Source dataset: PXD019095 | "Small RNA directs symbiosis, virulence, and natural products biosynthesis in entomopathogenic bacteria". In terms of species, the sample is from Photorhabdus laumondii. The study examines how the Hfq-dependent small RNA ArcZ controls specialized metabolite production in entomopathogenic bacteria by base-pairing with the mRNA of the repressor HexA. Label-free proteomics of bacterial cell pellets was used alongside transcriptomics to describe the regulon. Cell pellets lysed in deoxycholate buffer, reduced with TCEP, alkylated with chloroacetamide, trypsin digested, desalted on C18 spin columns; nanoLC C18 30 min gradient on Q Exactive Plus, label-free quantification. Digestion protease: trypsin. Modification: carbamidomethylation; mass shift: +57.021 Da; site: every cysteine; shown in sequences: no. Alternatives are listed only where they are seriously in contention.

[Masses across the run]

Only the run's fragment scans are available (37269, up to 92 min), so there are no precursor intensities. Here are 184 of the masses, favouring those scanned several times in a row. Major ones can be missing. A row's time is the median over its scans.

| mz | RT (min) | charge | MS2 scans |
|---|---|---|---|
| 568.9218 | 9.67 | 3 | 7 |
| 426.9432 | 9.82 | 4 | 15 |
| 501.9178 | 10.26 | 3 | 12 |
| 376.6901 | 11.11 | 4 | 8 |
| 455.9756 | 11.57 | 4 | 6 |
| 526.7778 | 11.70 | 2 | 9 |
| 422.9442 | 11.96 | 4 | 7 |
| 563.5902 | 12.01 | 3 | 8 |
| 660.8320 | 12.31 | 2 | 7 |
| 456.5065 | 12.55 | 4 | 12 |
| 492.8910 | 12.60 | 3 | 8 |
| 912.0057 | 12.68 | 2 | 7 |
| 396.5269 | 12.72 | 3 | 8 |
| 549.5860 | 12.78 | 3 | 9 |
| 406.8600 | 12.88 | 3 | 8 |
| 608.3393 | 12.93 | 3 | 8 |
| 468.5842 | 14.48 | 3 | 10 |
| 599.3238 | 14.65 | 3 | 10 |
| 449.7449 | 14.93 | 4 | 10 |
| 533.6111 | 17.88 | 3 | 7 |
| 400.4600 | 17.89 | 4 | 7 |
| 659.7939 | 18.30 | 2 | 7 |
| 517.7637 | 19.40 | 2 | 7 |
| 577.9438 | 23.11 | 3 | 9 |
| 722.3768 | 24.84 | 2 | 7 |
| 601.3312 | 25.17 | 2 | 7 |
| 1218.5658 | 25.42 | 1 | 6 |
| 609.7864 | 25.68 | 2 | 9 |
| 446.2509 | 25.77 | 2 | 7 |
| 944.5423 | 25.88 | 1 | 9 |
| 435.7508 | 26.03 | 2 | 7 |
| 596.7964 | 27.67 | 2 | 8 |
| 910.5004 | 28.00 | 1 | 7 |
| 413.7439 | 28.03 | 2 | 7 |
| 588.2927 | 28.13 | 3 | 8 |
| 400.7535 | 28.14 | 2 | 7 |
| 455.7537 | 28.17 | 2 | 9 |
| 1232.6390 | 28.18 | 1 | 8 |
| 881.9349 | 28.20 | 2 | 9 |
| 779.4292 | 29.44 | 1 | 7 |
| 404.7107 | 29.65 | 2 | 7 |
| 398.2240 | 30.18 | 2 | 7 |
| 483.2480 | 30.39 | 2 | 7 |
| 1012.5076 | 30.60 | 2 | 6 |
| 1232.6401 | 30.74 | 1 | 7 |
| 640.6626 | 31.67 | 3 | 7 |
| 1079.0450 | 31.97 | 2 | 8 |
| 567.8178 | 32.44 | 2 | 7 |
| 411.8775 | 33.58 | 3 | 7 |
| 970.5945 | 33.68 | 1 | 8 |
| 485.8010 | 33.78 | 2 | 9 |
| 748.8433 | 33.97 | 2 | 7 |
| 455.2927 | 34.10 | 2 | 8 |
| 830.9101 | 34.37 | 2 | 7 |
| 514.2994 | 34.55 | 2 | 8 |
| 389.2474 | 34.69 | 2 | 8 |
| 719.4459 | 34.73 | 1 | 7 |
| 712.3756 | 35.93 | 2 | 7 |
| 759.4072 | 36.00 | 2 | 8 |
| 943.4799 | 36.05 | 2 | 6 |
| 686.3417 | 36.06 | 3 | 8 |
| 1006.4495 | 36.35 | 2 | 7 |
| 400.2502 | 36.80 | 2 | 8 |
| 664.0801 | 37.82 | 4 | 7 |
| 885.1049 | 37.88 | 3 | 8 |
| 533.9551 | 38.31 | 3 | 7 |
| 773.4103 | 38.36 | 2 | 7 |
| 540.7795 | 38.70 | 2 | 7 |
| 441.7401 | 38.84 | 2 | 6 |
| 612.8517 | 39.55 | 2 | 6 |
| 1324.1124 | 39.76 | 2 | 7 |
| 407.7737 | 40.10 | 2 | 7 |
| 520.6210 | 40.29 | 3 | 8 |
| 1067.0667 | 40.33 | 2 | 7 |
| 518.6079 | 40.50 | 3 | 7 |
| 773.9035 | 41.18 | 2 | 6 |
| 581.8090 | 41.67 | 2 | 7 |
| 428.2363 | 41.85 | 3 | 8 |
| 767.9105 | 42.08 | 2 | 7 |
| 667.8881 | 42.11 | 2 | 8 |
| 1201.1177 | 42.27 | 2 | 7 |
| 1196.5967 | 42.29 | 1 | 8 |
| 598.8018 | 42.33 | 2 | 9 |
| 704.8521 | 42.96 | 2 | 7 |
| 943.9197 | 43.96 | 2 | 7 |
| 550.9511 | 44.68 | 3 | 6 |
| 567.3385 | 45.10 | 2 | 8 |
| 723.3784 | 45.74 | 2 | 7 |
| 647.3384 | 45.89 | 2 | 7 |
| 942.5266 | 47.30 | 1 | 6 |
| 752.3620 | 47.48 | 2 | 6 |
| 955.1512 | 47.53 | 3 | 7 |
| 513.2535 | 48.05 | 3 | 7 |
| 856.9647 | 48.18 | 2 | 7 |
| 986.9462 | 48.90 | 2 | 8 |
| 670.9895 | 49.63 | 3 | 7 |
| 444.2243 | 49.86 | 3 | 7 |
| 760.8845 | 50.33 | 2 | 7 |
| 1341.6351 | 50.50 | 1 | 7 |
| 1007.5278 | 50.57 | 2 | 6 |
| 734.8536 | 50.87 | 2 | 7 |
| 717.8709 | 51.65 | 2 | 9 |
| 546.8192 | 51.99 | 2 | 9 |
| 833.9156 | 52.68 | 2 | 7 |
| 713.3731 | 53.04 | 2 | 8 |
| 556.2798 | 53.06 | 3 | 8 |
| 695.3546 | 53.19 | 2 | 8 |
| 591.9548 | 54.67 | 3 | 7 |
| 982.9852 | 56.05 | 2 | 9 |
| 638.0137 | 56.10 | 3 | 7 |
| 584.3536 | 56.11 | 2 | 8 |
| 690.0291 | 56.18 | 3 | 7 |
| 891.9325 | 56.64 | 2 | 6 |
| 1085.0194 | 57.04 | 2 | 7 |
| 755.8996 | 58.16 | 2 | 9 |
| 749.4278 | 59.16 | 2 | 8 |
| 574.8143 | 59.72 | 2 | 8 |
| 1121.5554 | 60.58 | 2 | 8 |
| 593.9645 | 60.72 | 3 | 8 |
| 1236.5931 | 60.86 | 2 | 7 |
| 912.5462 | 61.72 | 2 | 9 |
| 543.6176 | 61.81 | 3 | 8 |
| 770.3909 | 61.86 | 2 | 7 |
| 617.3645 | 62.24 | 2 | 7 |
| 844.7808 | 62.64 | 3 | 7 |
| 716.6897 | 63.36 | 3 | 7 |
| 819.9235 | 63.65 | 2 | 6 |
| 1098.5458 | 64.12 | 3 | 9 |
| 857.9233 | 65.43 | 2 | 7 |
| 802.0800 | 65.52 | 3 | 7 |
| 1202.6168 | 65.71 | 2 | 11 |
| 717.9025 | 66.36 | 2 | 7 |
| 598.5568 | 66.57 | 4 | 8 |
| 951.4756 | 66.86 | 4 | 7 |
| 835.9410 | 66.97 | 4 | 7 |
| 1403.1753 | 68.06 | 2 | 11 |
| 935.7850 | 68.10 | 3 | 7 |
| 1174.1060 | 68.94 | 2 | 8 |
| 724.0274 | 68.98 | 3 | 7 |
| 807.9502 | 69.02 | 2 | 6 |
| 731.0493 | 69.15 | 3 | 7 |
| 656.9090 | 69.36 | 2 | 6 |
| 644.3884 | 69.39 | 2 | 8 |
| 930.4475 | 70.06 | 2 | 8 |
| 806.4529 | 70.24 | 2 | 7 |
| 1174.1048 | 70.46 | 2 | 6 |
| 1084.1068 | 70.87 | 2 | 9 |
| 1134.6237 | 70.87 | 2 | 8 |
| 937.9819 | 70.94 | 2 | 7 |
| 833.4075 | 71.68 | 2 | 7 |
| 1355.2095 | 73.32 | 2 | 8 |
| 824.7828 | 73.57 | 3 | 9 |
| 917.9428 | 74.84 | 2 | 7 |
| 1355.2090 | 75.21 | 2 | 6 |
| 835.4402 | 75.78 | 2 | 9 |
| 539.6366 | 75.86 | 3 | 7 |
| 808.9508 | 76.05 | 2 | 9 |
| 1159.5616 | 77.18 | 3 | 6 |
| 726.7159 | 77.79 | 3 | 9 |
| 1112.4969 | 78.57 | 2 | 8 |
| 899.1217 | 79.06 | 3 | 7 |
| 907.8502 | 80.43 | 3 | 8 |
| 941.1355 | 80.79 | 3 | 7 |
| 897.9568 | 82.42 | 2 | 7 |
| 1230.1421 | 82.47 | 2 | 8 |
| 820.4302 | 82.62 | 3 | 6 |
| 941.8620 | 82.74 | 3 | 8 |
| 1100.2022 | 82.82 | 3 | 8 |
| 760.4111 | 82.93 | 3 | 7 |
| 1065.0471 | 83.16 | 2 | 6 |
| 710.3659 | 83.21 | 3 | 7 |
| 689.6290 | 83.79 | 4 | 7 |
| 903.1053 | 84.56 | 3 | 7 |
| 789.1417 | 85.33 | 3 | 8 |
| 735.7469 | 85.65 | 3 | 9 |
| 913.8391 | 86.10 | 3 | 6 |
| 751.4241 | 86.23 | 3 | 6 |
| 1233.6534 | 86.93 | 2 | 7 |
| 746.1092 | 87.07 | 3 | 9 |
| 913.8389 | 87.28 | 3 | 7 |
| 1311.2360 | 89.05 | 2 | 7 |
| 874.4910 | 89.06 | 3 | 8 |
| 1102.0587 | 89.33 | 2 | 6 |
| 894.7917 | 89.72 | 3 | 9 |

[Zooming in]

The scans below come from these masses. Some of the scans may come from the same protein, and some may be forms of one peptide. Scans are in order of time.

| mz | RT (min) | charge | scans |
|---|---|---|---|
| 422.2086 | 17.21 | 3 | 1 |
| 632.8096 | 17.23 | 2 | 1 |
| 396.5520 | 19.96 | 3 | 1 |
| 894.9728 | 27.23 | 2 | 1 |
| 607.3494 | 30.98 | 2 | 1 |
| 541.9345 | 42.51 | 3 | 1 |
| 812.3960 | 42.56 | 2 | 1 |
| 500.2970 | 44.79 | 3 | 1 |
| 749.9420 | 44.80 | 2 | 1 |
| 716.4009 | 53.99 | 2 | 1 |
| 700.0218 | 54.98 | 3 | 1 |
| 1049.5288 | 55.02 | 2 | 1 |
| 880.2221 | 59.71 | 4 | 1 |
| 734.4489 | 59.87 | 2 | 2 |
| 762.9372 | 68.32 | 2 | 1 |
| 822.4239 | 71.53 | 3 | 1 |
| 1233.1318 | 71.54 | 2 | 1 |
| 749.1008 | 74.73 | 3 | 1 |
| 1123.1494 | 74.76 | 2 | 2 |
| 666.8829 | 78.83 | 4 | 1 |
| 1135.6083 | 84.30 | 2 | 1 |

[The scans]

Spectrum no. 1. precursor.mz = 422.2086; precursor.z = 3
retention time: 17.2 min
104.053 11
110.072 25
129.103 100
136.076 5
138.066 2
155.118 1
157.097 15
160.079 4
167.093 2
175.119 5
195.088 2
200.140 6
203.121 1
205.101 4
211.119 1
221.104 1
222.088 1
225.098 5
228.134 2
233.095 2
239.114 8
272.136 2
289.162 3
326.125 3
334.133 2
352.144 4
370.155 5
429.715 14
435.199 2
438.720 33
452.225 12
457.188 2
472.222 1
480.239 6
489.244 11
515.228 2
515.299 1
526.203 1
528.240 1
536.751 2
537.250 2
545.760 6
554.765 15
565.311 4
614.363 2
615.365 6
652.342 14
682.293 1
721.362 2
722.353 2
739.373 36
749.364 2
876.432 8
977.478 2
Top candidate: GVMTHSSIYNR (prob. 99%)
Source protein: Imidazolonepropionase (hutI, Q7N291)
Fragment assignments:
- imm M, 104.05
- imm H, 110.07
- a2, 129.10
- imm Y, 136.08
- b2, 157.10
- y1, 175.12
- internal-MT-CO, 205.10
- internal-TH-CO, 211.12
- internal-TH-H2O, 221.10
- internal-HS, 225.10
- internal-MT, 233.10
- internal-TH, 239.11
- y2-NH3, 272.14
- y2, 289.16
- internal-MTH-H2O, 352.14
- internal-MTH, 370.16
- y7-H2O²⁺, 429.72
- y3-NH3, 435.20
- y7²⁺, 438.72
- y3, 452.23
- internal-MTHS, 457.19
- y8-H2O²⁺, 480.24
- y8²⁺, 489.24
- b10-H2O²⁺, 536.75
- b10-H2O²⁺ iso1, 537.25
- y9²⁺, 554.77
- y4, 565.31
- y5, 652.34
- b7-H2O, 682.29
- y6-H2O, 721.36
- y6-NH3, 722.35
- y6, 739.37
- y7, 876.43
- y8, 977.48

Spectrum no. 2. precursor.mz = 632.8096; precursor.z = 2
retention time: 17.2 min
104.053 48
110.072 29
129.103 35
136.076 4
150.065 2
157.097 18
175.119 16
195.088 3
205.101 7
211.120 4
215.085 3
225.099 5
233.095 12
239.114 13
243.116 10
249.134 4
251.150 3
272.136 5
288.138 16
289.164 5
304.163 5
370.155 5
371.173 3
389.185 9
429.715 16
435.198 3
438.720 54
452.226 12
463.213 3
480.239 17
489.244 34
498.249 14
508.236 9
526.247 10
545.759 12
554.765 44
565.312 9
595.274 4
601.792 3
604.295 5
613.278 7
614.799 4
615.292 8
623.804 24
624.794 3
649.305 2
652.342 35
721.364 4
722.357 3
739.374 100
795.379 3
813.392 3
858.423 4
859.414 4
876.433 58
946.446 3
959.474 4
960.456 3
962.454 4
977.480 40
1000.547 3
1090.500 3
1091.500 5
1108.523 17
Same neutral mass as scan 1, in a different charge state and at about the same time. The peaks in common include scan 1's y4, y5, y6, y7, y7²⁺, y8, y8²⁺ and y9²⁺.
Top candidate: GVMTHSSIYNR (prob. 99%)
Source protein: Imidazolonepropionase (hutI, Q7N291)
Fragment assignments:
- imm M, 104.05
- imm H, 110.07
- a2, 129.10
- imm Y, 136.08
- b2, 157.10
- y1, 175.12
- internal-MT-CO, 205.10
- internal-TH-CO, 211.12
- internal-MT-H2O, 215.09
- internal-HS, 225.10
- internal-MT, 233.10
- internal-TH, 239.11
- y2-NH3, 272.14
- b3, 288.14
- y2, 289.16
- internal-MTH, 370.16
- b4-H2O, 371.17
- b4, 389.19
- y7-H2O²⁺, 429.72
- y3-NH3, 435.20
- y7²⁺, 438.72
- y3, 452.23
- y8-H2O²⁺, 480.24
- y8²⁺, 489.24
- a5, 498.25
- b5-H2O, 508.24
- b5, 526.25
- y9²⁺, 554.77
- y4, 565.31
- y10²⁺, 604.30
- b6, 613.28
- precursor-H2O²⁺, 623.80
- y5, 652.34
- y6-H2O, 721.36
- y6-H2O iso1, 722.36
- y6, 739.37
- b8-H2O, 795.38
- b8, 813.39
- y7-H2O, 858.42
- y7-NH3, 859.41
- y7, 876.43
- y8-H2O, 959.47
- y8-NH3, 960.46
- y8, 977.48
- b10, 1090.50
- y9-NH3, 1091.50
- y9, 1108.52

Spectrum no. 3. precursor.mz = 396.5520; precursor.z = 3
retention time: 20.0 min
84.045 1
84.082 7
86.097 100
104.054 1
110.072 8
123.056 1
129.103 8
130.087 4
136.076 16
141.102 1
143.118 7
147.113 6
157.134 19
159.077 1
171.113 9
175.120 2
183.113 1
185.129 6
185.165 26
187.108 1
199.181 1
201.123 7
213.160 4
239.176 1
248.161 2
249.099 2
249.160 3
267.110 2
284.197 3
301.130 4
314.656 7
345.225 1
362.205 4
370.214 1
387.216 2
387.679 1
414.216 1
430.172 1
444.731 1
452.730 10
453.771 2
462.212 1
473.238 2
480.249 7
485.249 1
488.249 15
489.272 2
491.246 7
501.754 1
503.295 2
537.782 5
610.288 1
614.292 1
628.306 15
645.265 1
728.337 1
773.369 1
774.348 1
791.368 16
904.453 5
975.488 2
Top candidate: IVALYHENTK (prob. 99%)
Source protein: Phosphate acetyltransferase (GPY51_20055, A0A6L9JSC2)
Fragment assignments:
- imm E-H2O, 84.05
- imm K-NH3, 84.08
- imm L/I, 86.10
- imm H, 110.07
- y1-H2O, 129.10
- y1-NH3, 130.09
- imm Y, 136.08
- internal-VA-CO, 143.12
- y1, 147.11
- internal-AL-CO, 157.13
- internal-VA, 171.11
- internal-AL, 185.13
- a2, 185.17
- b2, 213.16
- y2, 248.16
- internal-HE-H2O, 249.10
- internal-HE, 267.11
- b3, 284.20
- internal-YH, 301.13
- y5²⁺, 314.66
- y3, 362.21
- y6-NH3²⁺, 387.68
- internal-LYH, 414.22
- internal-YHE, 430.17
- y7²⁺, 452.73
- y4-H2O, 473.24
- internal-ALYH, 485.25
- y8²⁺, 488.25
- y4, 491.25
- y9²⁺, 537.78
- y5, 628.31
- y6-NH3, 774.35
- y6, 791.37
- y7, 904.45
- y8, 975.49

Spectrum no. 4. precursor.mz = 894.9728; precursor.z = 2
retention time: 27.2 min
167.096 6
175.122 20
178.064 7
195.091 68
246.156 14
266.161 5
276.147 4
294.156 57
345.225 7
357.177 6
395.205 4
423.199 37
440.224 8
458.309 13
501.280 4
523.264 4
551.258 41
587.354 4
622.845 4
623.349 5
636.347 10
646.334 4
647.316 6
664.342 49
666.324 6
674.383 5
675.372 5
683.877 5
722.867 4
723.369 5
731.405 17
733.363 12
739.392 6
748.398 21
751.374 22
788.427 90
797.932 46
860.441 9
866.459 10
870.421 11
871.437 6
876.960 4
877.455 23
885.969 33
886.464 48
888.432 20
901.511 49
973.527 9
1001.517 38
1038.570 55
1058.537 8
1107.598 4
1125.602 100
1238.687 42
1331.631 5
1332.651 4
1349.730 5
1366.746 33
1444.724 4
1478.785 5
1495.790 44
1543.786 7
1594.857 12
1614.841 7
Top candidate: GHVEQLSHLGGSELVAR (prob. 99%)
Source protein: Imidazolonepropionase (hutI, Q7N291)
Fragment assignments:
- a2, 167.10
- y1, 175.12
- y2, 246.16
- a3, 266.16
- b3-H2O, 276.15
- b3, 294.16
- y3, 345.23
- internal-VEQ, 357.18
- a4, 395.21
- b4, 423.20
- y4, 458.31
- a5, 523.26
- b5, 551.26
- y5, 587.35
- a6, 636.35
- b6-H2O, 646.33
- b6-NH3, 647.32
- b6, 664.34
- b13²⁺, 666.32
- y6, 674.38
- y13²⁺, 683.88
- b14²⁺, 722.87
- a7, 723.37
- y7, 731.41
- b7-H2O, 733.36
- y14-H2O²⁺, 739.39
- y14²⁺, 748.40
- b7, 751.37
- y8, 788.43
- y15²⁺, 797.93
- a8, 860.44
- y16²⁺, 866.46
- b8-H2O, 870.42
- b8-H2O iso1, 871.44
- precursor-H2O²⁺, 885.97
- precursor-NH3²⁺, 886.46
- b8, 888.43
- y9, 901.51
- a9, 973.53
- b9, 1001.52
- y10, 1038.57
- b10, 1058.54
- y11-H2O, 1107.60
- y11, 1125.60
- y12, 1238.69
- b13, 1331.63
- b13 iso1, 1332.65
- y13-NH3, 1349.73
- y13, 1366.75
- b14, 1444.72
- y14, 1495.79
- b15, 1543.79
- y15, 1594.86

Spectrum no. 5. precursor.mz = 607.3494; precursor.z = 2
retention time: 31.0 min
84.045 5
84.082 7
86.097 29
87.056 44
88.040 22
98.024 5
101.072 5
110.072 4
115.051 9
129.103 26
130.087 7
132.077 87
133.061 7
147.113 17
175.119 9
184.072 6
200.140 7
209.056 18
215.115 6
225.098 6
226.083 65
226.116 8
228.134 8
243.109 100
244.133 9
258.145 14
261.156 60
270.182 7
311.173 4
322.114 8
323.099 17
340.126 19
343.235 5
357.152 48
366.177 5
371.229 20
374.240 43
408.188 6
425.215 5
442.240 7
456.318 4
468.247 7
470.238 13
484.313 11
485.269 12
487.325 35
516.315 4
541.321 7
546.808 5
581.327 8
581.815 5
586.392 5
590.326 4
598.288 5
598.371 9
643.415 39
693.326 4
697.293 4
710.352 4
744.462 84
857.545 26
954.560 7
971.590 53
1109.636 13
Top candidate: NQNITGVIINK (prob. 99%)
Source protein: Phosphate acetyltransferase (GPY51_20055, A0A6L9JSC2)
Fragment assignments:
- imm Q-NH3, 84.05
- imm K-NH3, 84.08
- imm L/I, 86.10
- a1, 87.06
- imm Q, 101.07
- y1-H2O, 129.10
- y1-NH3, 130.09
- y1, 147.11
- internal-NI-CO, 200.14
- a2, 215.12
- b2-H2O, 225.10
- b2-NH3, 226.08
- internal-NI, 228.13
- b2, 243.11
- y2-NH3, 244.13
- internal-TGV, 258.15
- y2, 261.16
- internal-GVI, 270.18
- b3-NH3, 340.13
- b3, 357.15
- internal-ITGV, 371.23
- y3, 374.24
- a4, 442.24
- b4, 470.24
- y4, 487.33
- y10-H2O²⁺, 541.32
- y5, 586.39
- y6, 643.42
- b7-NH3, 710.35
- y7, 744.46
- y8, 857.55
- y9-NH3, 954.56
- y9, 971.59

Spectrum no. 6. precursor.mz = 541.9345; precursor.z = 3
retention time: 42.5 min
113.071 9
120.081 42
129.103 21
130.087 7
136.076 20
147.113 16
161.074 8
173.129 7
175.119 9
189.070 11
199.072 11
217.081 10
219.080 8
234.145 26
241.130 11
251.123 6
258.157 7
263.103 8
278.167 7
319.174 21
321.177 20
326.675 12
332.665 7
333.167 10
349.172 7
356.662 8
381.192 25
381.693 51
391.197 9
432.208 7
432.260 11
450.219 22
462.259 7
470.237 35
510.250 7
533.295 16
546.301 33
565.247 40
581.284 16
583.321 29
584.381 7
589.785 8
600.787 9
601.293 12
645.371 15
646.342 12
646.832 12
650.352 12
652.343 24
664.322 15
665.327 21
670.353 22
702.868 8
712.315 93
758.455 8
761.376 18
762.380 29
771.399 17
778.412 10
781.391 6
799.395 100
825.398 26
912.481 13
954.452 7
Top candidate: TRPDLSEIFDESSK (prob. 99%)
Source protein: Phosphate acetyltransferase (GPY51_20055, A0A6L9JSC2)
Fragment assignments:
- imm F, 120.08
- y1-H2O, 129.10
- y1-NH3, 130.09
- y1, 147.11
- internal-SE-H2O, 199.07
- internal-SE, 217.08
- y2, 234.15
- b2-NH3, 241.13
- b2, 258.16
- internal-FD, 263.10
- y3, 321.18
- b6-H2O²⁺, 326.68
- y6²⁺, 356.66
- b7-H2O²⁺, 391.20
- y4-H2O, 432.21
- y4, 450.22
- b4, 470.24
- y5, 565.25
- b5, 583.32
- b6-H2O, 652.34
- b6, 670.35
- y6, 712.32
- a7, 771.40
- b7-H2O, 781.39
- b7, 799.40
- y7, 825.40
- b8, 912.48
Another precursor seems to contribute: MIHQAPDKEQLLIVNLSGR, 4+, precursor 541.30. Ions: y1 175.12, y3 319.17, y4 432.26, b4 510.25, y5 546.30, b5 581.28, y6 645.37, y7 758.46

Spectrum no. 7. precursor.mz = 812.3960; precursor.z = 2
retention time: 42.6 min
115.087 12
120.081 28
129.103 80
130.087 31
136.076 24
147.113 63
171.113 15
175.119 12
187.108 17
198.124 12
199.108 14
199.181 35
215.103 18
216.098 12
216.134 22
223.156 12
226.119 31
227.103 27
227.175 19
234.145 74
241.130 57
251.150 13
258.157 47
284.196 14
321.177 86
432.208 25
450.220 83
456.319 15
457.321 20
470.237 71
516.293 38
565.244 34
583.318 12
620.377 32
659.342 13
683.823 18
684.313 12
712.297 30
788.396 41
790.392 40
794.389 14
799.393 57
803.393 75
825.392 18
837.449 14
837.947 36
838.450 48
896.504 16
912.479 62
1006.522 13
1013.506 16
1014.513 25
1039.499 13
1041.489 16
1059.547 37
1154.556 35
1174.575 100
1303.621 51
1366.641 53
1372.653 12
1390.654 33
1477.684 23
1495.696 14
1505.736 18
Same neutral mass as scan 6, in a different charge state and at about the same time. Recurring here: scan 6's b7, b8, y1, y2, y3, y4, y5 and y7.
Top candidate: TRPDLSEIFDESSK (prob. 99%)
Source protein: Phosphate acetyltransferase (GPY51_20055, A0A6L9JSC2)
Fragment assignments:
- imm F, 120.08
- y1-H2O, 129.10
- y1-NH3, 130.09
- y1, 147.11
- y2-H2O, 216.13
- y2, 234.15
- b2-NH3, 241.13
- b2, 258.16
- y3, 321.18
- y4-H2O, 432.21
- y4, 450.22
- b4, 470.24
- y5, 565.24
- b5, 583.32
- y12²⁺, 683.82
- y12²⁺ iso1, 684.31
- b7, 799.39
- precursor-H2O²⁺, 803.39
- y7, 825.39
- b8, 912.48
- b9, 1059.55
- y10, 1154.56
- b10, 1174.58
- b11, 1303.62
- y12, 1366.64
- b12, 1390.65
- b13, 1477.68

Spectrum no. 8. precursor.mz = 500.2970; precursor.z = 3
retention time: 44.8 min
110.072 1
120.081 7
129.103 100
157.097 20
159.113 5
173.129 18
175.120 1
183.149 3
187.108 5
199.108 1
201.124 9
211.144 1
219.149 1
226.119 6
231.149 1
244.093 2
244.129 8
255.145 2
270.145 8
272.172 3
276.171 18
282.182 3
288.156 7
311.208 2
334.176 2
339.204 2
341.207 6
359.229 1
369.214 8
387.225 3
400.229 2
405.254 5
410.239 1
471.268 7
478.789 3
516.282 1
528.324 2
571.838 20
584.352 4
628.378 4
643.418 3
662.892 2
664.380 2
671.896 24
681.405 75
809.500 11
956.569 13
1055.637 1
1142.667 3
Top candidate: GVSLSVFKPIAQPR (prob. 99%)
Source protein: Phosphate acetyltransferase (GPY51_20055, A0A6L9JSC2)
Fragment assignments:
- imm F, 120.08
- a2, 129.10
- b2, 157.10
- internal-VS-CO, 159.11
- internal-SL-CO, 173.13
- y1, 175.12
- internal-PI-CO, 183.15
- internal-VS, 187.11
- internal-SL, 201.12
- internal-PI, 211.14
- b3-H2O, 226.12
- b3, 244.13
- y2-NH3, 255.15
- internal-SLS-H2O, 270.15
- y2, 272.17
- internal-FK, 276.17
- internal-PIA, 282.18
- internal-SLS, 288.16
- internal-SVF, 334.18
- b4-H2O, 339.20
- y6²⁺, 341.21
- internal-VSLS, 387.23
- y3, 400.23
- y7²⁺, 405.25
- internal-PIAQ, 410.24
- y4, 471.27
- y8²⁺, 478.79
- y9²⁺, 528.32
- y10²⁺, 571.84
- y5, 584.35
- y11²⁺, 628.38
- b13²⁺, 662.89
- y6-NH3, 664.38
- y12²⁺, 671.90
- y6, 681.41
- y7, 809.50
- y8, 956.57
- y9, 1055.64
- y10, 1142.67

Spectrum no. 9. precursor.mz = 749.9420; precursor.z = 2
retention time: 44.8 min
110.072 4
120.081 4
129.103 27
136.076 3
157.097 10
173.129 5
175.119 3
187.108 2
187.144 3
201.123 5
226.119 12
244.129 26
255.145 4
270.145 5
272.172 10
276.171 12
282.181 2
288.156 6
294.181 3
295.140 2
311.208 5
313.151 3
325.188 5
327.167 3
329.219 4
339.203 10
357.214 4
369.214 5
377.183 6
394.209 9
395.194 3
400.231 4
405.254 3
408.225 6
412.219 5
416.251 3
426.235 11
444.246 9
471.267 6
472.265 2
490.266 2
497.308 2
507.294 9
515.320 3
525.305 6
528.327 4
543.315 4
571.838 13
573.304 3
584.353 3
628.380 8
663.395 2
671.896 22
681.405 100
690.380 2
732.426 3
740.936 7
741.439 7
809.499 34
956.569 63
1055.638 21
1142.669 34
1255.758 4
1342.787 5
Same neutral mass as scan 8, at another charge and at about the same time. Shared peaks include scan 8's y7²⁺, y8, y9, y9²⁺, y10, y10²⁺, y11²⁺ and y12²⁺.
Top candidate: GVSLSVFKPIAQPR (prob. 99%)
Source protein: Phosphate acetyltransferase (GPY51_20055, A0A6L9JSC2)
Fragment assignments:
- imm F, 120.08
- a2, 129.10
- b2, 157.10
- internal-SL-CO, 173.13
- y1, 175.12
- internal-VS, 187.11
- internal-SL, 201.12
- b3-H2O, 226.12
- b3, 244.13
- y2-NH3, 255.15
- internal-SLS-H2O, 270.15
- y2, 272.17
- internal-FK, 276.17
- internal-PIA, 282.18
- internal-SLS, 288.16
- a4, 329.22
- b4-H2O, 339.20
- b4, 357.21
- y3, 400.23
- y7²⁺, 405.25
- a5, 416.25
- b5-H2O, 426.24
- b5, 444.25
- y4, 471.27
- y4 iso1, 472.27
- internal-PIAQP, 507.29
- a6, 515.32
- b6-H2O, 525.31
- y9²⁺, 528.33
- b6, 543.32
- y10²⁺, 571.84
- y5, 584.35
- y11²⁺, 628.38
- y12²⁺, 671.90
- y6, 681.41
- b7, 690.38
- precursor-H2O²⁺, 740.94
- precursor-H2O²⁺ iso1, 741.44
- y7, 809.50
- y8, 956.57
- y9, 1055.64
- y10, 1142.67
- y11, 1255.76
- y12, 1342.79

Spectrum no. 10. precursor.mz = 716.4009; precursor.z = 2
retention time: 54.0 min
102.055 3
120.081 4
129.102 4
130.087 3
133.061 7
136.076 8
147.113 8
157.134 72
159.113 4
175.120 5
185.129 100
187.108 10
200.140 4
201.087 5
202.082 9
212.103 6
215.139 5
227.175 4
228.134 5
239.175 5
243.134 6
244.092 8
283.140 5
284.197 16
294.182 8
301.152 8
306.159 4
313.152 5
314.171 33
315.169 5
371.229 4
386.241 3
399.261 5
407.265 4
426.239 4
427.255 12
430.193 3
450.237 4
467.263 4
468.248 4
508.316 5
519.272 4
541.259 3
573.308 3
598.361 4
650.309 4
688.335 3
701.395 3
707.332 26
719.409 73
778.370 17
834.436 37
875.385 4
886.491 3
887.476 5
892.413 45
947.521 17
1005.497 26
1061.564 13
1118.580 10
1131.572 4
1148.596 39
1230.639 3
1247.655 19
Top candidate: AIVSNIDPNTLFK (prob. 90%)
Source protein: Phosphate acetyltransferase (GPY51_20055, A0A6L9JSC2)
Fragment assignments:
- imm F, 120.08
- y1-H2O, 129.10
- y1-NH3, 130.09
- y1, 147.11
- a2, 157.13
- internal-VS-CO, 159.11
- b2, 185.13
- internal-VS, 187.11
- internal-NI-CO, 200.14
- internal-SN, 202.08
- internal-PN, 212.10
- internal-TL, 215.14
- internal-NI, 228.13
- internal-VSN-H2O, 283.14
- b3, 284.20
- y2, 294.18
- internal-VSN, 301.15
- internal-PNT, 313.15
- internal-SNI, 315.17
- b4, 371.23
- y3, 407.27
- internal-PNTL, 426.24
- internal-SNID, 430.19
- b5-H2O, 467.26
- b5-NH3, 468.25
- y4, 508.32
- internal-PNTLF, 573.31
- b6, 598.36
- y6-H2O, 701.40
- y6, 719.41
- y7, 834.44
- y8, 947.52
- y9, 1061.56
- y10-NH3, 1131.57
- y10, 1148.60
- y11-NH3, 1230.64
- y11, 1247.66

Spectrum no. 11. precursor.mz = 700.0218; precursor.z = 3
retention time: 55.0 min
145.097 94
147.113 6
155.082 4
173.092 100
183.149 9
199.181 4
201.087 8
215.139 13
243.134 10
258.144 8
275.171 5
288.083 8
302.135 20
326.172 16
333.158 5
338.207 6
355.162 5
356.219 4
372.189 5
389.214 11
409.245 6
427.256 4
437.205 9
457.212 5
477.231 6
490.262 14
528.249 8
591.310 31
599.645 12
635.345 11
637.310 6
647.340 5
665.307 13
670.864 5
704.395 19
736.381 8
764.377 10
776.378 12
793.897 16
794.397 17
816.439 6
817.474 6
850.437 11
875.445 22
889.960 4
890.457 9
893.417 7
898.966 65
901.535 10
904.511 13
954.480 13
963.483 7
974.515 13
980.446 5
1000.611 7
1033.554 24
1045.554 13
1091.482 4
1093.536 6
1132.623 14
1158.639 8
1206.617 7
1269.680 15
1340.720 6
Top candidate: TAEPLDMAHVESLLTTNQK (prob. 99%)
Source protein: Phosphate acetyltransferase (GPY51_20055, A0A6L9JSC2)
Fragment assignments:
- a2, 145.10
- y1, 147.11
- b2-H2O, 155.08
- b2, 173.09
- internal-AE, 201.09
- internal-LT, 215.14
- y2-NH3, 258.14
- y2, 275.17
- b3, 302.14
- internal-PLD, 326.17
- y3-NH3, 372.19
- y3, 389.21
- y7²⁺, 409.25
- internal-PLDM, 457.21
- y4, 490.26
- internal-PLDMA, 528.25
- y5, 591.31
- y16³⁺, 599.65
- y11²⁺, 635.35
- internal-PLDMAH, 665.31
- y12²⁺, 670.86
- y6, 704.40
- y13²⁺, 736.38
- y14²⁺, 793.90
- y14²⁺ iso1, 794.40
- y7, 817.47
- y15²⁺, 850.44
- y16-H2O²⁺, 889.96
- y16-NH3²⁺, 890.46
- y16²⁺, 898.97
- y8, 904.51
- y17-H2O²⁺, 954.48
- y17²⁺, 963.48
- y9, 1033.55
- y10, 1132.62
- y11, 1269.68
- y12, 1340.72

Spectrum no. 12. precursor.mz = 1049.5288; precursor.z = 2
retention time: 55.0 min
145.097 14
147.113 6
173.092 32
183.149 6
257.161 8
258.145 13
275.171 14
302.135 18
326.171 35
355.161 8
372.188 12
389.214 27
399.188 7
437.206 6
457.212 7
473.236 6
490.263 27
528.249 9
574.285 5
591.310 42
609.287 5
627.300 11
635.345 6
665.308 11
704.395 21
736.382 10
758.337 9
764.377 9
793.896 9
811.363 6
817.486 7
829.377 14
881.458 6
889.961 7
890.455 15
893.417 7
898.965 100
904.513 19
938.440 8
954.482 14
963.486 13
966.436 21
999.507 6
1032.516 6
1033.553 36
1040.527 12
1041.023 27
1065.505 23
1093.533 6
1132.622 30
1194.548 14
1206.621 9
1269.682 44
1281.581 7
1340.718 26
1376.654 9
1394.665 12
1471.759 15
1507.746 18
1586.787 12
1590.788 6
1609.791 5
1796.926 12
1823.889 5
Same neutral mass as scan 11, at another charge and at about the same time. Shared peaks include that scan's y10, y11, y11²⁺, y12, y13²⁺, y14²⁺, y16²⁺ and y17²⁺.
Top candidate: TAEPLDMAHVESLLTTNQK (prob. 99%)
Source protein: Phosphate acetyltransferase (GPY51_20055, A0A6L9JSC2)
Fragment assignments:
- a2, 145.10
- y1, 147.11
- b2, 173.09
- y2-H2O, 257.16
- y2-NH3, 258.15
- y2, 275.17
- b3, 302.14
- internal-PLD, 326.17
- y3-NH3, 372.19
- y3, 389.21
- b4, 399.19
- internal-PLDM, 457.21
- y4-NH3, 473.24
- y4, 490.26
- internal-PLDMA, 528.25
- y5-NH3, 574.29
- y5, 591.31
- b6-H2O, 609.29
- b6, 627.30
- y11²⁺, 635.35
- internal-PLDMAH, 665.31
- y6, 704.40
- y13²⁺, 736.38
- b7, 758.34
- y14²⁺, 793.90
- b8-H2O, 811.36
- y7, 817.49
- b8, 829.38
- y16-H2O²⁺, 889.96
- y16-NH3²⁺, 890.46
- y16²⁺, 898.97
- y8, 904.51
- a9, 938.44
- y17-H2O²⁺, 954.48
- y17²⁺, 963.49
- b9, 966.44
- y9, 1033.55
- precursor-H2O²⁺, 1040.53
- precursor-NH3²⁺, 1041.02
- b10, 1065.51
- y10, 1132.62
- b11, 1194.55
- y11, 1269.68
- b12, 1281.58
- y12, 1340.72
- b13-H2O, 1376.65
- b13, 1394.67
- y13, 1471.76
- b14, 1507.75
- y14, 1586.79
- b15-H2O, 1590.79
- y16, 1796.93
- b17, 1823.89

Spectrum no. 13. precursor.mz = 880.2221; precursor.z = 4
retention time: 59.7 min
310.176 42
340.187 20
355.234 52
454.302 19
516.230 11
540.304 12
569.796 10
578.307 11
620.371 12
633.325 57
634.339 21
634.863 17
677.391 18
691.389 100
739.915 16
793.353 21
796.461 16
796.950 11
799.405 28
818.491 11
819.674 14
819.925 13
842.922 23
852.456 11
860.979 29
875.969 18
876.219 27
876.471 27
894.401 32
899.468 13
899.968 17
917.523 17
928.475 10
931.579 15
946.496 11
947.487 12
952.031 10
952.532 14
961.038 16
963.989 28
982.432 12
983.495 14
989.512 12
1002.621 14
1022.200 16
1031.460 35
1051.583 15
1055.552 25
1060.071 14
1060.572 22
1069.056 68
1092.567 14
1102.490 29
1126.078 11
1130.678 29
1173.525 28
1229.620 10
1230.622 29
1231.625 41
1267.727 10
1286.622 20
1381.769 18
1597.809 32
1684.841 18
Top candidate: LLQVVQHLAQHNPIEISPTLLAAHTCPPEYK (prob. 99%)
Source protein: Imidazolonepropionase (hutI, Q7N291)
Fragment assignments:
- y2, 310.18
- internal-PIE, 340.19
- b3, 355.23
- b4, 454.30
- y8²⁺, 516.23
- internal-PIEIS, 540.30
- y5, 633.33
- b12²⁺, 691.39
- b13²⁺, 739.92
- y6, 793.35
- b14²⁺, 796.46
- b14²⁺ iso1, 796.95
- y14²⁺, 799.41
- b7, 818.49
- y15²⁺, 842.92
- b15-NH3²⁺, 852.46
- b15²⁺, 860.98
- precursor-NH3⁴⁺, 875.97
- precursor-NH3⁴⁺ iso1, 876.22
- precursor-NH3⁴⁺ iso2, 876.47
- y7, 894.40
- y16²⁺, 899.47
- y16²⁺ iso1, 899.97
- b16²⁺, 917.52
- b8, 931.58
- y25³⁺, 946.50
- b17-H2O²⁺, 952.03
- b17-NH3²⁺, 952.53
- b17²⁺, 961.04
- y17²⁺, 963.99
- b9, 1002.62
- y27³⁺, 1022.20
- y8, 1031.46
- b19-NH3²⁺, 1051.58
- y19²⁺, 1069.06
- y9, 1102.49
- y20²⁺, 1126.08
- b10, 1130.68
- y10, 1173.53
- b11, 1267.73
- y11, 1286.62
- b12, 1381.77
- y14, 1597.81
- y15, 1684.84

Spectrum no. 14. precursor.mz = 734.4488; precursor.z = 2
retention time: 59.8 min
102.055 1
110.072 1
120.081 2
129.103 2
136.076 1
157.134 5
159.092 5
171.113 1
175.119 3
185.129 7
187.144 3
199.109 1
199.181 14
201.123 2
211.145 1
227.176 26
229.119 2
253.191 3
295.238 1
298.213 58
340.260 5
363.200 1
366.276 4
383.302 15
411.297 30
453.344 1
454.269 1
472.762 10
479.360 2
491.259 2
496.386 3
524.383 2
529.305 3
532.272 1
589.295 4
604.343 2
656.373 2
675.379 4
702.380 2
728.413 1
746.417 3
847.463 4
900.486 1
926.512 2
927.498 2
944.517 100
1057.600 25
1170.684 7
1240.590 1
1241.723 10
Top candidate: ILAILPTAALQTSR (prob. 99%)
Source protein: Imidazolonepropionase (hutI, Q7N291)
Fragment assignments:
- internal-LA-CO, 157.13
- internal-PT-CO, 171.11
- y1, 175.12
- internal-LA, 185.13
- internal-PT, 199.11
- a2, 199.18
- internal-LP, 211.15
- b2, 227.18
- b3, 298.21
- y3, 363.20
- a4, 383.30
- b4, 411.30
- internal-PTAAL, 454.27
- y9²⁺, 472.76
- y4, 491.26
- a5, 496.39
- b5, 524.38
- y10²⁺, 529.31
- y5, 604.34
- y6, 675.38
- y7, 746.42
- y8, 847.46
- y9-H2O, 926.51
- y9-NH3, 927.50
- y9, 944.52
- y10, 1057.60
- y11, 1170.68
- y12, 1241.72

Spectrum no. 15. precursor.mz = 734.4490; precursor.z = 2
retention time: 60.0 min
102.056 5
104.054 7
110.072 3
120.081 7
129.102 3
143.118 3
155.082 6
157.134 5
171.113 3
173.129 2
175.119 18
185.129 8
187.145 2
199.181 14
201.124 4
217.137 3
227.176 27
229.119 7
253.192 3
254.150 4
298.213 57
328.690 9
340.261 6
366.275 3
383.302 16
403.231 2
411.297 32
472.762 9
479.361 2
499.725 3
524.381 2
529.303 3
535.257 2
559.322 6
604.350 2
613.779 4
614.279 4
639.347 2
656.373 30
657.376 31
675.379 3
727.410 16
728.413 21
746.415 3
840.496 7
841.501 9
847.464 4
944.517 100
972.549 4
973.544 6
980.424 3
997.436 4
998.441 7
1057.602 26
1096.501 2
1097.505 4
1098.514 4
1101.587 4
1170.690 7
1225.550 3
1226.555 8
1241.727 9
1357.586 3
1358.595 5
The same precursor as scan 14 and at about the same time. Recurring here: scan 14's y7, y8, y9, y9²⁺, y10, y10²⁺, y11 and y12.
Top candidate: ILAILPTAALQTSR (prob. 99%)
Source protein: Imidazolonepropionase (hutI, Q7N291)
Fragment assignments:
- internal-LA-CO, 157.13
- y1, 175.12
- internal-LA, 185.13
- a2, 199.18
- b2, 227.18
- b3, 298.21
- a4, 383.30
- b4, 411.30
- y9²⁺, 472.76
- b5, 524.38
- y10²⁺, 529.30
- y6, 675.38
- y7, 746.42
- y8, 847.46
- y9, 944.52
- y10, 1057.60
- y11, 1170.69
- y12, 1241.73

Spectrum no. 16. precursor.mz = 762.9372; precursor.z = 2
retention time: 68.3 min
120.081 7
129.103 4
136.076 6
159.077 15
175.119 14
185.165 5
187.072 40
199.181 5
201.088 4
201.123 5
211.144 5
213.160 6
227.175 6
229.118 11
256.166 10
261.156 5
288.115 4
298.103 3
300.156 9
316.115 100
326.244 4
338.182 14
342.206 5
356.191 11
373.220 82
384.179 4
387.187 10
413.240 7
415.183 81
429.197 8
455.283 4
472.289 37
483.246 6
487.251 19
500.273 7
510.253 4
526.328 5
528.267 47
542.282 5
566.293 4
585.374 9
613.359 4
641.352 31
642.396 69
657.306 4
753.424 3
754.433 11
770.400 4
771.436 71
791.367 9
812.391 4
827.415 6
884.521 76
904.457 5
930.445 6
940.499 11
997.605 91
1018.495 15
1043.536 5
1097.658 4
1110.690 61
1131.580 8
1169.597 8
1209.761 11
Top candidate: DAEVILIEGLVPTR (prob. 99%)
Source protein: Phosphate acetyltransferase (GPY51_20055, A0A6L9JSC2)
Fragment assignments:
- a2, 159.08
- y1, 175.12
- internal-VI-CO, 185.17
- b2, 187.07
- internal-IL-CO, 199.18
- internal-AE, 201.09
- internal-EV-CO, 201.12
- internal-VI, 213.16
- internal-IL, 227.18
- internal-EV, 229.12
- b3-H2O, 298.10
- internal-AEV, 300.16
- b3, 316.12
- internal-VIL, 326.24
- internal-EVI, 342.21
- y3-NH3, 356.19
- y3, 373.22
- a4, 387.19
- internal-AEVI, 413.24
- b4, 415.18
- internal-EVIL, 455.28
- y4, 472.29
- a5, 500.27
- b5-H2O, 510.25
- b5, 528.27
- y5, 585.37
- a6, 613.36
- b6, 641.35
- y6, 642.40
- y7-H2O, 753.42
- b7, 754.43
- y7, 771.44
- y8, 884.52
- b9, 940.50
- y9, 997.61
- y10, 1110.69
- y11, 1209.76

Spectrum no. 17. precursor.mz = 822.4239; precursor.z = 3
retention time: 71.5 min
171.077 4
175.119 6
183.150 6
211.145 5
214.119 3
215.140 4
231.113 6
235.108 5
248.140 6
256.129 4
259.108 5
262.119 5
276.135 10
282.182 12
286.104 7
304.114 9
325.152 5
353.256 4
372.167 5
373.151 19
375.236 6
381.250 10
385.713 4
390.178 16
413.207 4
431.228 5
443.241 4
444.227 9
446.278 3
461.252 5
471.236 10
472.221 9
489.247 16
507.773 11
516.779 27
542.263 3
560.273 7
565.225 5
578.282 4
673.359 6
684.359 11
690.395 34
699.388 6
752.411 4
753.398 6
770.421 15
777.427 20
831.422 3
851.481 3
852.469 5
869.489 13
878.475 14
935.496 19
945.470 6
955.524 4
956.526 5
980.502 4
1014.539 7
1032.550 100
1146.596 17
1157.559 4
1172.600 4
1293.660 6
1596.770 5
Top candidate: QFNVPIAVSTDFNPGTSPFASLR (prob. 99%)
Source protein: Imidazolonepropionase (hutI, Q7N291)
Fragment assignments:
- y1, 175.12
- internal-PI-CO, 183.15
- internal-PI, 211.15
- internal-NV, 214.12
- a2, 248.14
- internal-PGT, 256.13
- b2-NH3, 259.11
- internal-FN, 262.12
- b2, 276.14
- internal-PIA, 282.18
- internal-STD-H2O, 286.10
- internal-STD, 304.11
- b3-H2O, 372.17
- b3-NH3, 373.15
- y3, 375.24
- internal-VPIA, 381.25
- b3, 390.18
- y8-NH3²⁺, 431.23
- y4, 446.28
- a4, 461.25
- b4-H2O, 471.24
- b4-NH3, 472.22
- b4, 489.25
- y10-H2O²⁺, 507.77
- y10²⁺, 516.78
- y6, 690.40
- b6, 699.39
- b7-H2O, 752.41
- b7-NH3, 753.40
- b7, 770.42
- y7, 777.43
- b8-H2O, 851.48
- b8-NH3, 852.47
- b8, 869.49
- y8, 878.48
- y9, 935.50
- b9, 956.53
- y19-NH3²⁺, 980.50
- y10-H2O, 1014.54
- y10, 1032.55
- y11, 1146.60
- b11, 1172.60
- y12, 1293.66
- y15, 1596.77

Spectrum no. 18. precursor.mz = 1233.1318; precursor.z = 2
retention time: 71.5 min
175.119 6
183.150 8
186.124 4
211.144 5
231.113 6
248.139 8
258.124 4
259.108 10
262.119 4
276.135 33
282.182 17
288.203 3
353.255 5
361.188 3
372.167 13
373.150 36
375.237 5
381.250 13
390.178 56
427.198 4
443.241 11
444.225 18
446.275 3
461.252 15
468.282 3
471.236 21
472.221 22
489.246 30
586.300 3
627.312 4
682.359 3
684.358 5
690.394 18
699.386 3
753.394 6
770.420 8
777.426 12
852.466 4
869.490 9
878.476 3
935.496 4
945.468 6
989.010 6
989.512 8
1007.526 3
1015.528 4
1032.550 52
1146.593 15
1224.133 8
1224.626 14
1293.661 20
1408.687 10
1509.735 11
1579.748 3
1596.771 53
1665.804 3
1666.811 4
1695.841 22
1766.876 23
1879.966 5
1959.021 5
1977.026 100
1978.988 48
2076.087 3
Same neutral mass as scan 17, at another charge and at about the same time. Shared peaks include that scan's y6, y7, y8, y9, y10, y11, y12 and y15.
Top candidate: QFNVPIAVSTDFNPGTSPFASLR (prob. 99%)
Source protein: Imidazolonepropionase (hutI, Q7N291)
Fragment assignments:
- y1, 175.12
- internal-PI-CO, 183.15
- internal-PI, 211.14
- a2, 248.14
- b2-H2O, 258.12
- b2-NH3, 259.11
- internal-FN, 262.12
- b2, 276.14
- internal-PIA, 282.18
- y2, 288.20
- internal-FNV, 361.19
- b3-H2O, 372.17
- b3-NH3, 373.15
- y3, 375.24
- internal-VPIA, 381.25
- b3, 390.18
- y4, 446.28
- a4, 461.25
- internal-PIAVS, 468.28
- b4-H2O, 471.24
- b4-NH3, 472.22
- b4, 489.25
- b5, 586.30
- b6-NH3, 682.36
- y6, 690.39
- b6, 699.39
- b7-NH3, 753.39
- b7, 770.42
- y7, 777.43
- b8-NH3, 852.47
- b8, 869.49
- y8, 878.48
- y9, 935.50
- y19²⁺, 989.01
- y19²⁺ iso1, 989.51
- y10-NH3, 1015.53
- y10, 1032.55
- y11, 1146.59
- precursor-H2O²⁺, 1224.13
- precursor-NH3²⁺, 1224.63
- y12, 1293.66
- y13, 1408.69
- y14, 1509.74
- y15-NH3, 1579.75
- y15, 1596.77
- y16, 1695.84
- y17, 1766.88
- y18, 1879.97
- y19, 1977.03
- y20, 2076.09

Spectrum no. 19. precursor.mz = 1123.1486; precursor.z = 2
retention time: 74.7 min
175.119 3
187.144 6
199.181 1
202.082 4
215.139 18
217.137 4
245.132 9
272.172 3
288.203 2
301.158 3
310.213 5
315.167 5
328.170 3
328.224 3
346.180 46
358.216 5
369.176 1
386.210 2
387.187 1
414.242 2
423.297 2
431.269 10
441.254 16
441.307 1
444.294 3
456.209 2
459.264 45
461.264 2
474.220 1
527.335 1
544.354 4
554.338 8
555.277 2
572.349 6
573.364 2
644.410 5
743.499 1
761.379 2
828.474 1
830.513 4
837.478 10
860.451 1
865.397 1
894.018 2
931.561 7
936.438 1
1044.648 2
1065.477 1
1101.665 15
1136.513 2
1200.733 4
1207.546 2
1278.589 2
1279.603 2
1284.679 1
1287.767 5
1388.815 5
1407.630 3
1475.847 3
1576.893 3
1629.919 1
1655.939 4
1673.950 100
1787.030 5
Top candidate: TIMLIPTSTSVGLTSVSLGVIR (prob. 99%)
Source protein: Phosphate acetyltransferase (GPY51_20055, A0A6L9JSC2)
Fragment assignments:
- y1, 175.12
- a2, 187.14
- b2, 215.14
- internal-IM-CO, 217.14
- internal-IM, 245.13
- y2, 288.20
- b3-H2O, 328.17
- b3, 346.18
- internal-IML, 358.22
- internal-PTST, 387.19
- a4, 431.27
- b4-H2O, 441.25
- y4, 444.29
- b4, 459.26
- internal-PTSTS, 474.22
- a5, 544.35
- b5-H2O, 554.34
- b5, 572.35
- y6, 644.41
- y17-H2O²⁺, 828.47
- y8, 830.51
- y17²⁺, 837.48
- y18²⁺, 894.02
- y9, 931.56
- y10, 1044.65
- y11, 1101.67
- y12, 1200.73
- y13, 1287.77
- y14, 1388.82
- y15, 1475.85
- y16, 1576.89
- y17-H2O, 1655.94
- y17, 1673.95
- y18, 1787.03

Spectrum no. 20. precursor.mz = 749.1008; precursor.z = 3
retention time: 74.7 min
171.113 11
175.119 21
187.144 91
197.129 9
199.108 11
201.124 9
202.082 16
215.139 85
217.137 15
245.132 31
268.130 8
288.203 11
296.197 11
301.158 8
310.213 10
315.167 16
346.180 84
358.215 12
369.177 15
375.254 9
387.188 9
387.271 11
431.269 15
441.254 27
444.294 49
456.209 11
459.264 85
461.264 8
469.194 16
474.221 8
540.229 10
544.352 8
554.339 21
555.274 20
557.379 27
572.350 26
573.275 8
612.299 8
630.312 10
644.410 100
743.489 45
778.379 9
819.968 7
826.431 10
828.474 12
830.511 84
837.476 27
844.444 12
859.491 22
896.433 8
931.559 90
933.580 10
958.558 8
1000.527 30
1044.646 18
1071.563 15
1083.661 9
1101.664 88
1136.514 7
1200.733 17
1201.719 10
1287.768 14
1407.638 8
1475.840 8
Same neutral mass as scan 19, at another charge and at about the same time. Recurring here: scan 19's y8, y9, y10, y11, y12, y13, y15 and y17²⁺.
Top candidate: TIMLIPTSTSVGLTSVSLGVIR (prob. 99%)
Source protein: Phosphate acetyltransferase (GPY51_20055, A0A6L9JSC2)
Fragment assignments:
- internal-GL, 171.11
- y1, 175.12
- a2, 187.14
- b2-H2O, 197.13
- internal-PT, 199.11
- internal-SL, 201.12
- b2, 215.14
- internal-IM-CO, 217.14
- internal-IM, 245.13
- y2, 288.20
- b3, 346.18
- internal-IML, 358.22
- internal-PTST, 387.19
- y3, 387.27
- a4, 431.27
- b4-H2O, 441.25
- y4, 444.29
- b4, 459.26
- internal-PTSTS, 474.22
- a5, 544.35
- b5-H2O, 554.34
- y5, 557.38
- b5, 572.35
- y6, 644.41
- y17-H2O²⁺, 828.47
- y8, 830.51
- y17²⁺, 837.48
- y9, 931.56
- y10, 1044.65
- y11-H2O, 1083.66
- y11, 1101.66
- y12, 1200.73
- y12 iso1, 1201.72
- y13, 1287.77
- y15, 1475.84

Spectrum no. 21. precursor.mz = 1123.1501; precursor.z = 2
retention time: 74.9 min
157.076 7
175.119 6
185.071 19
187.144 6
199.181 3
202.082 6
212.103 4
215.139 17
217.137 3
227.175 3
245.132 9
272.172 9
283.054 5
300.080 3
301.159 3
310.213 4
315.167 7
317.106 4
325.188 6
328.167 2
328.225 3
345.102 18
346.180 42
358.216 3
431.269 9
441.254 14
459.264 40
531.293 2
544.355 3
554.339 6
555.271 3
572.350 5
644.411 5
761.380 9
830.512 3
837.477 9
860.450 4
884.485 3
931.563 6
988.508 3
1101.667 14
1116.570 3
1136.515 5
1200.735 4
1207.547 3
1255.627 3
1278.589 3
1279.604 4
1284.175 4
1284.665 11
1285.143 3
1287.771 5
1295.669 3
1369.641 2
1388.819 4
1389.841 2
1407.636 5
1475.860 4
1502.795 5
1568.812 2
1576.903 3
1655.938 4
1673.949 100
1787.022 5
Same precursor as scan 19 and at about the same time. Recurring here: scan 19's y12, y13, y14, y15, y16, y17, y17²⁺ and y18.
Top candidate: TIMLIPTSTSVGLTSVSLGVIR (prob. 99%)
Source protein: Phosphate acetyltransferase (GPY51_20055, A0A6L9JSC2)
Fragment assignments:
- y1, 175.12
- a2, 187.14
- internal-LI-CO, 199.18
- b2, 215.14
- internal-IM-CO, 217.14
- internal-LI, 227.18
- internal-IM, 245.13
- b3-H2O, 328.17
- b3, 346.18
- internal-IML, 358.22
- a4, 431.27
- b4-H2O, 441.25
- b4, 459.26
- a5, 544.36
- b5-H2O, 554.34
- b5, 572.35
- y6, 644.41
- y8, 830.51
- y17²⁺, 837.48
- y9, 931.56
- y11, 1101.67
- y12, 1200.74
- y13, 1287.77
- y14, 1388.82
- y14 iso1, 1389.84
- y15, 1475.86
- y16, 1576.90
- y17-H2O, 1655.94
- y17, 1673.95
- y18, 1787.02

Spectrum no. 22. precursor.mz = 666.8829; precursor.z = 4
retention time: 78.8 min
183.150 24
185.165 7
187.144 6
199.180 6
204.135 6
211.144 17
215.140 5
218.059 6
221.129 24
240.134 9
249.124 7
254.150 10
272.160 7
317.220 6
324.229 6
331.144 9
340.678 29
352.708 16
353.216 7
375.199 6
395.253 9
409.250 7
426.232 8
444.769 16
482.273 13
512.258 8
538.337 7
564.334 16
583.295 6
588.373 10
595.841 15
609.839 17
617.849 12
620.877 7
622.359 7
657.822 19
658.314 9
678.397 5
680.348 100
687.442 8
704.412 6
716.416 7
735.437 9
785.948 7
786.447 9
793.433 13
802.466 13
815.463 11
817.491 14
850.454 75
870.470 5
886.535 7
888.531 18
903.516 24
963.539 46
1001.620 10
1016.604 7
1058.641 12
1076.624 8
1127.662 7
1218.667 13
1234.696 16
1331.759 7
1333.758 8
Top candidate: no confident match
Some peaks fit a peptide that may have been co-isolated: TFPLNTPVLITDVSLAIGK, 3+, precursor 667.05. Ions: y2 204.14, b2 249.12, y3 317.22, y6 588.37, y7 687.44, y8 802.47, b8 870.47, y9 903.52, y10 1016.60

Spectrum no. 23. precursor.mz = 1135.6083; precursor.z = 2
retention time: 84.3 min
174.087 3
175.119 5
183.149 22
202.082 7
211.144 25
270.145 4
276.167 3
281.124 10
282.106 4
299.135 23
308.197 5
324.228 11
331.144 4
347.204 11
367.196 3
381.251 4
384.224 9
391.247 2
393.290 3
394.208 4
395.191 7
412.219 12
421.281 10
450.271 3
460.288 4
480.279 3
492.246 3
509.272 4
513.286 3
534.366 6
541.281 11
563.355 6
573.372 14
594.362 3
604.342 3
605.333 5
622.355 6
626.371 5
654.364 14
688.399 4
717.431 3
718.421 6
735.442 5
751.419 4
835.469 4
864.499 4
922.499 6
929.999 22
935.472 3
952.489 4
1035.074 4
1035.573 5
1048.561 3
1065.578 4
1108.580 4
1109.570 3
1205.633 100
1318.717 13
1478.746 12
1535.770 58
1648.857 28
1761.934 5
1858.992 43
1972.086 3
Top candidate: NSPLPILGCIPWSFDLIATR (prob. 99%)
Source protein: Phosphate acetyltransferase (GPY51_20055, A0A6L9JSC2)
Fragment assignments:
- a2, 174.09
- y1, 175.12
- internal-PL-CO, 183.15
- b2, 202.08
- internal-PL, 211.14
- y2, 276.17
- b3-H2O, 281.12
- b3-NH3, 282.11
- b3, 299.14
- internal-PLP, 308.20
- internal-LPI, 324.23
- internal-LGC, 331.14
- y3, 347.20
- internal-PILG, 381.25
- a4, 384.22
- b4-H2O, 394.21
- b4-NH3, 395.19
- b4, 412.22
- internal-PLPI, 421.28
- y4, 460.29
- b5-NH3, 492.25
- b5, 509.27
- internal-PLPIL, 534.37
- internal-PILGC, 541.28
- y5, 573.37
- a6, 594.36
- b6-H2O, 604.34
- b6-NH3, 605.33
- b6, 622.36
- internal-PILGCI, 654.36
- y6, 688.40
- b7-H2O, 717.43
- b7-NH3, 718.42
- b7, 735.44
- y7, 835.47
- y8, 922.50
- y16²⁺, 930.00
- b9-NH3, 935.47
- b9, 952.49
- y18²⁺, 1035.07
- y18²⁺ iso1, 1035.57
- b10, 1065.58
- y9, 1108.58
- y9 iso1, 1109.57
- y10, 1205.63
- y11, 1318.72
- y12, 1478.75
- y13, 1535.77
- y14, 1648.86
- y15, 1761.93
- y16, 1858.99
- y17, 1972.09

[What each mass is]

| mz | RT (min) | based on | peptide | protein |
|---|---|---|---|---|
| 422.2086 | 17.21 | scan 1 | GVMTHSSIYNR | hutI |
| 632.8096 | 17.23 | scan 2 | GVMTHSSIYNR | hutI |
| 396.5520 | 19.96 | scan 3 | IVALYHENTK | Phosphate acetyltransferase (A0A6L9JSC2) |
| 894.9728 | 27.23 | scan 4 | GHVEQLSHLGGSELVAR | hutI |
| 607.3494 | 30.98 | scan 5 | NQNITGVIINK | Phosphate acetyltransferase (A0A6L9JSC2) |
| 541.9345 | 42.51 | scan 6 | TRPDLSEIFDESSK | Phosphate acetyltransferase (A0A6L9JSC2) |
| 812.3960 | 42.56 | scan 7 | TRPDLSEIFDESSK | Phosphate acetyltransferase (A0A6L9JSC2) |
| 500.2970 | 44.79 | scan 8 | GVSLSVFKPIAQPR | Phosphate acetyltransferase (A0A6L9JSC2) |
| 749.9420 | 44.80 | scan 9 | GVSLSVFKPIAQPR | Phosphate acetyltransferase (A0A6L9JSC2) |
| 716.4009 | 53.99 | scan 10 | AIVSNIDPNTLFK | Phosphate acetyltransferase (A0A6L9JSC2) |
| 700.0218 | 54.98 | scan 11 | TAEPLDMAHVESLLTTNQK | Phosphate acetyltransferase (A0A6L9JSC2) |
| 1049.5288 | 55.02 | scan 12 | TAEPLDMAHVESLLTTNQK | Phosphate acetyltransferase (A0A6L9JSC2) |
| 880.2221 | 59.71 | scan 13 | LLQVVQHLAQHNPIEISPTLLAAHTCPPEYK | hutI |
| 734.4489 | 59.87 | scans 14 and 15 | ILAILPTAALQTSR | hutI |
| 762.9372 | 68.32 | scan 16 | DAEVILIEGLVPTR | Phosphate acetyltransferase (A0A6L9JSC2) |
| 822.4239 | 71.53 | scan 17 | QFNVPIAVSTDFNPGTSPFASLR | hutI |
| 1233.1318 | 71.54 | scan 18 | QFNVPIAVSTDFNPGTSPFASLR | hutI |
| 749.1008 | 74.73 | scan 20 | TIMLIPTSTSVGLTSVSLGVIR | Phosphate acetyltransferase (A0A6L9JSC2) |
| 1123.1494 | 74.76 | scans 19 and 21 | TIMLIPTSTSVGLTSVSLGVIR | Phosphate acetyltransferase (A0A6L9JSC2) |
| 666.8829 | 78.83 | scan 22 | not assigned | - |
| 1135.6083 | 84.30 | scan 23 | NSPLPILGCIPWSFDLIATR | Phosphate acetyltransferase (A0A6L9JSC2) |

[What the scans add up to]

- Scans 1, 2, 4, 13, 14, 15, 17 and 18: 5 peptides of Imidazolonepropionase (hutI, Q7N291). These scans cover residues 43-56, 157-187, 244-260, 310-332 and 405-415 of its 415 residues.
- Scans 3, 5, 6, 7, 8, 9, 10, 11, 12, 16, 19, 20, 21 and 23: 9 peptides of Phosphate acetyltransferase (GPY51_20055, A0A6L9JSC2). These scans cover residues 4-25, 31-44, 64-82, 89-112, 162-172 and 183-229 of its 713 residues.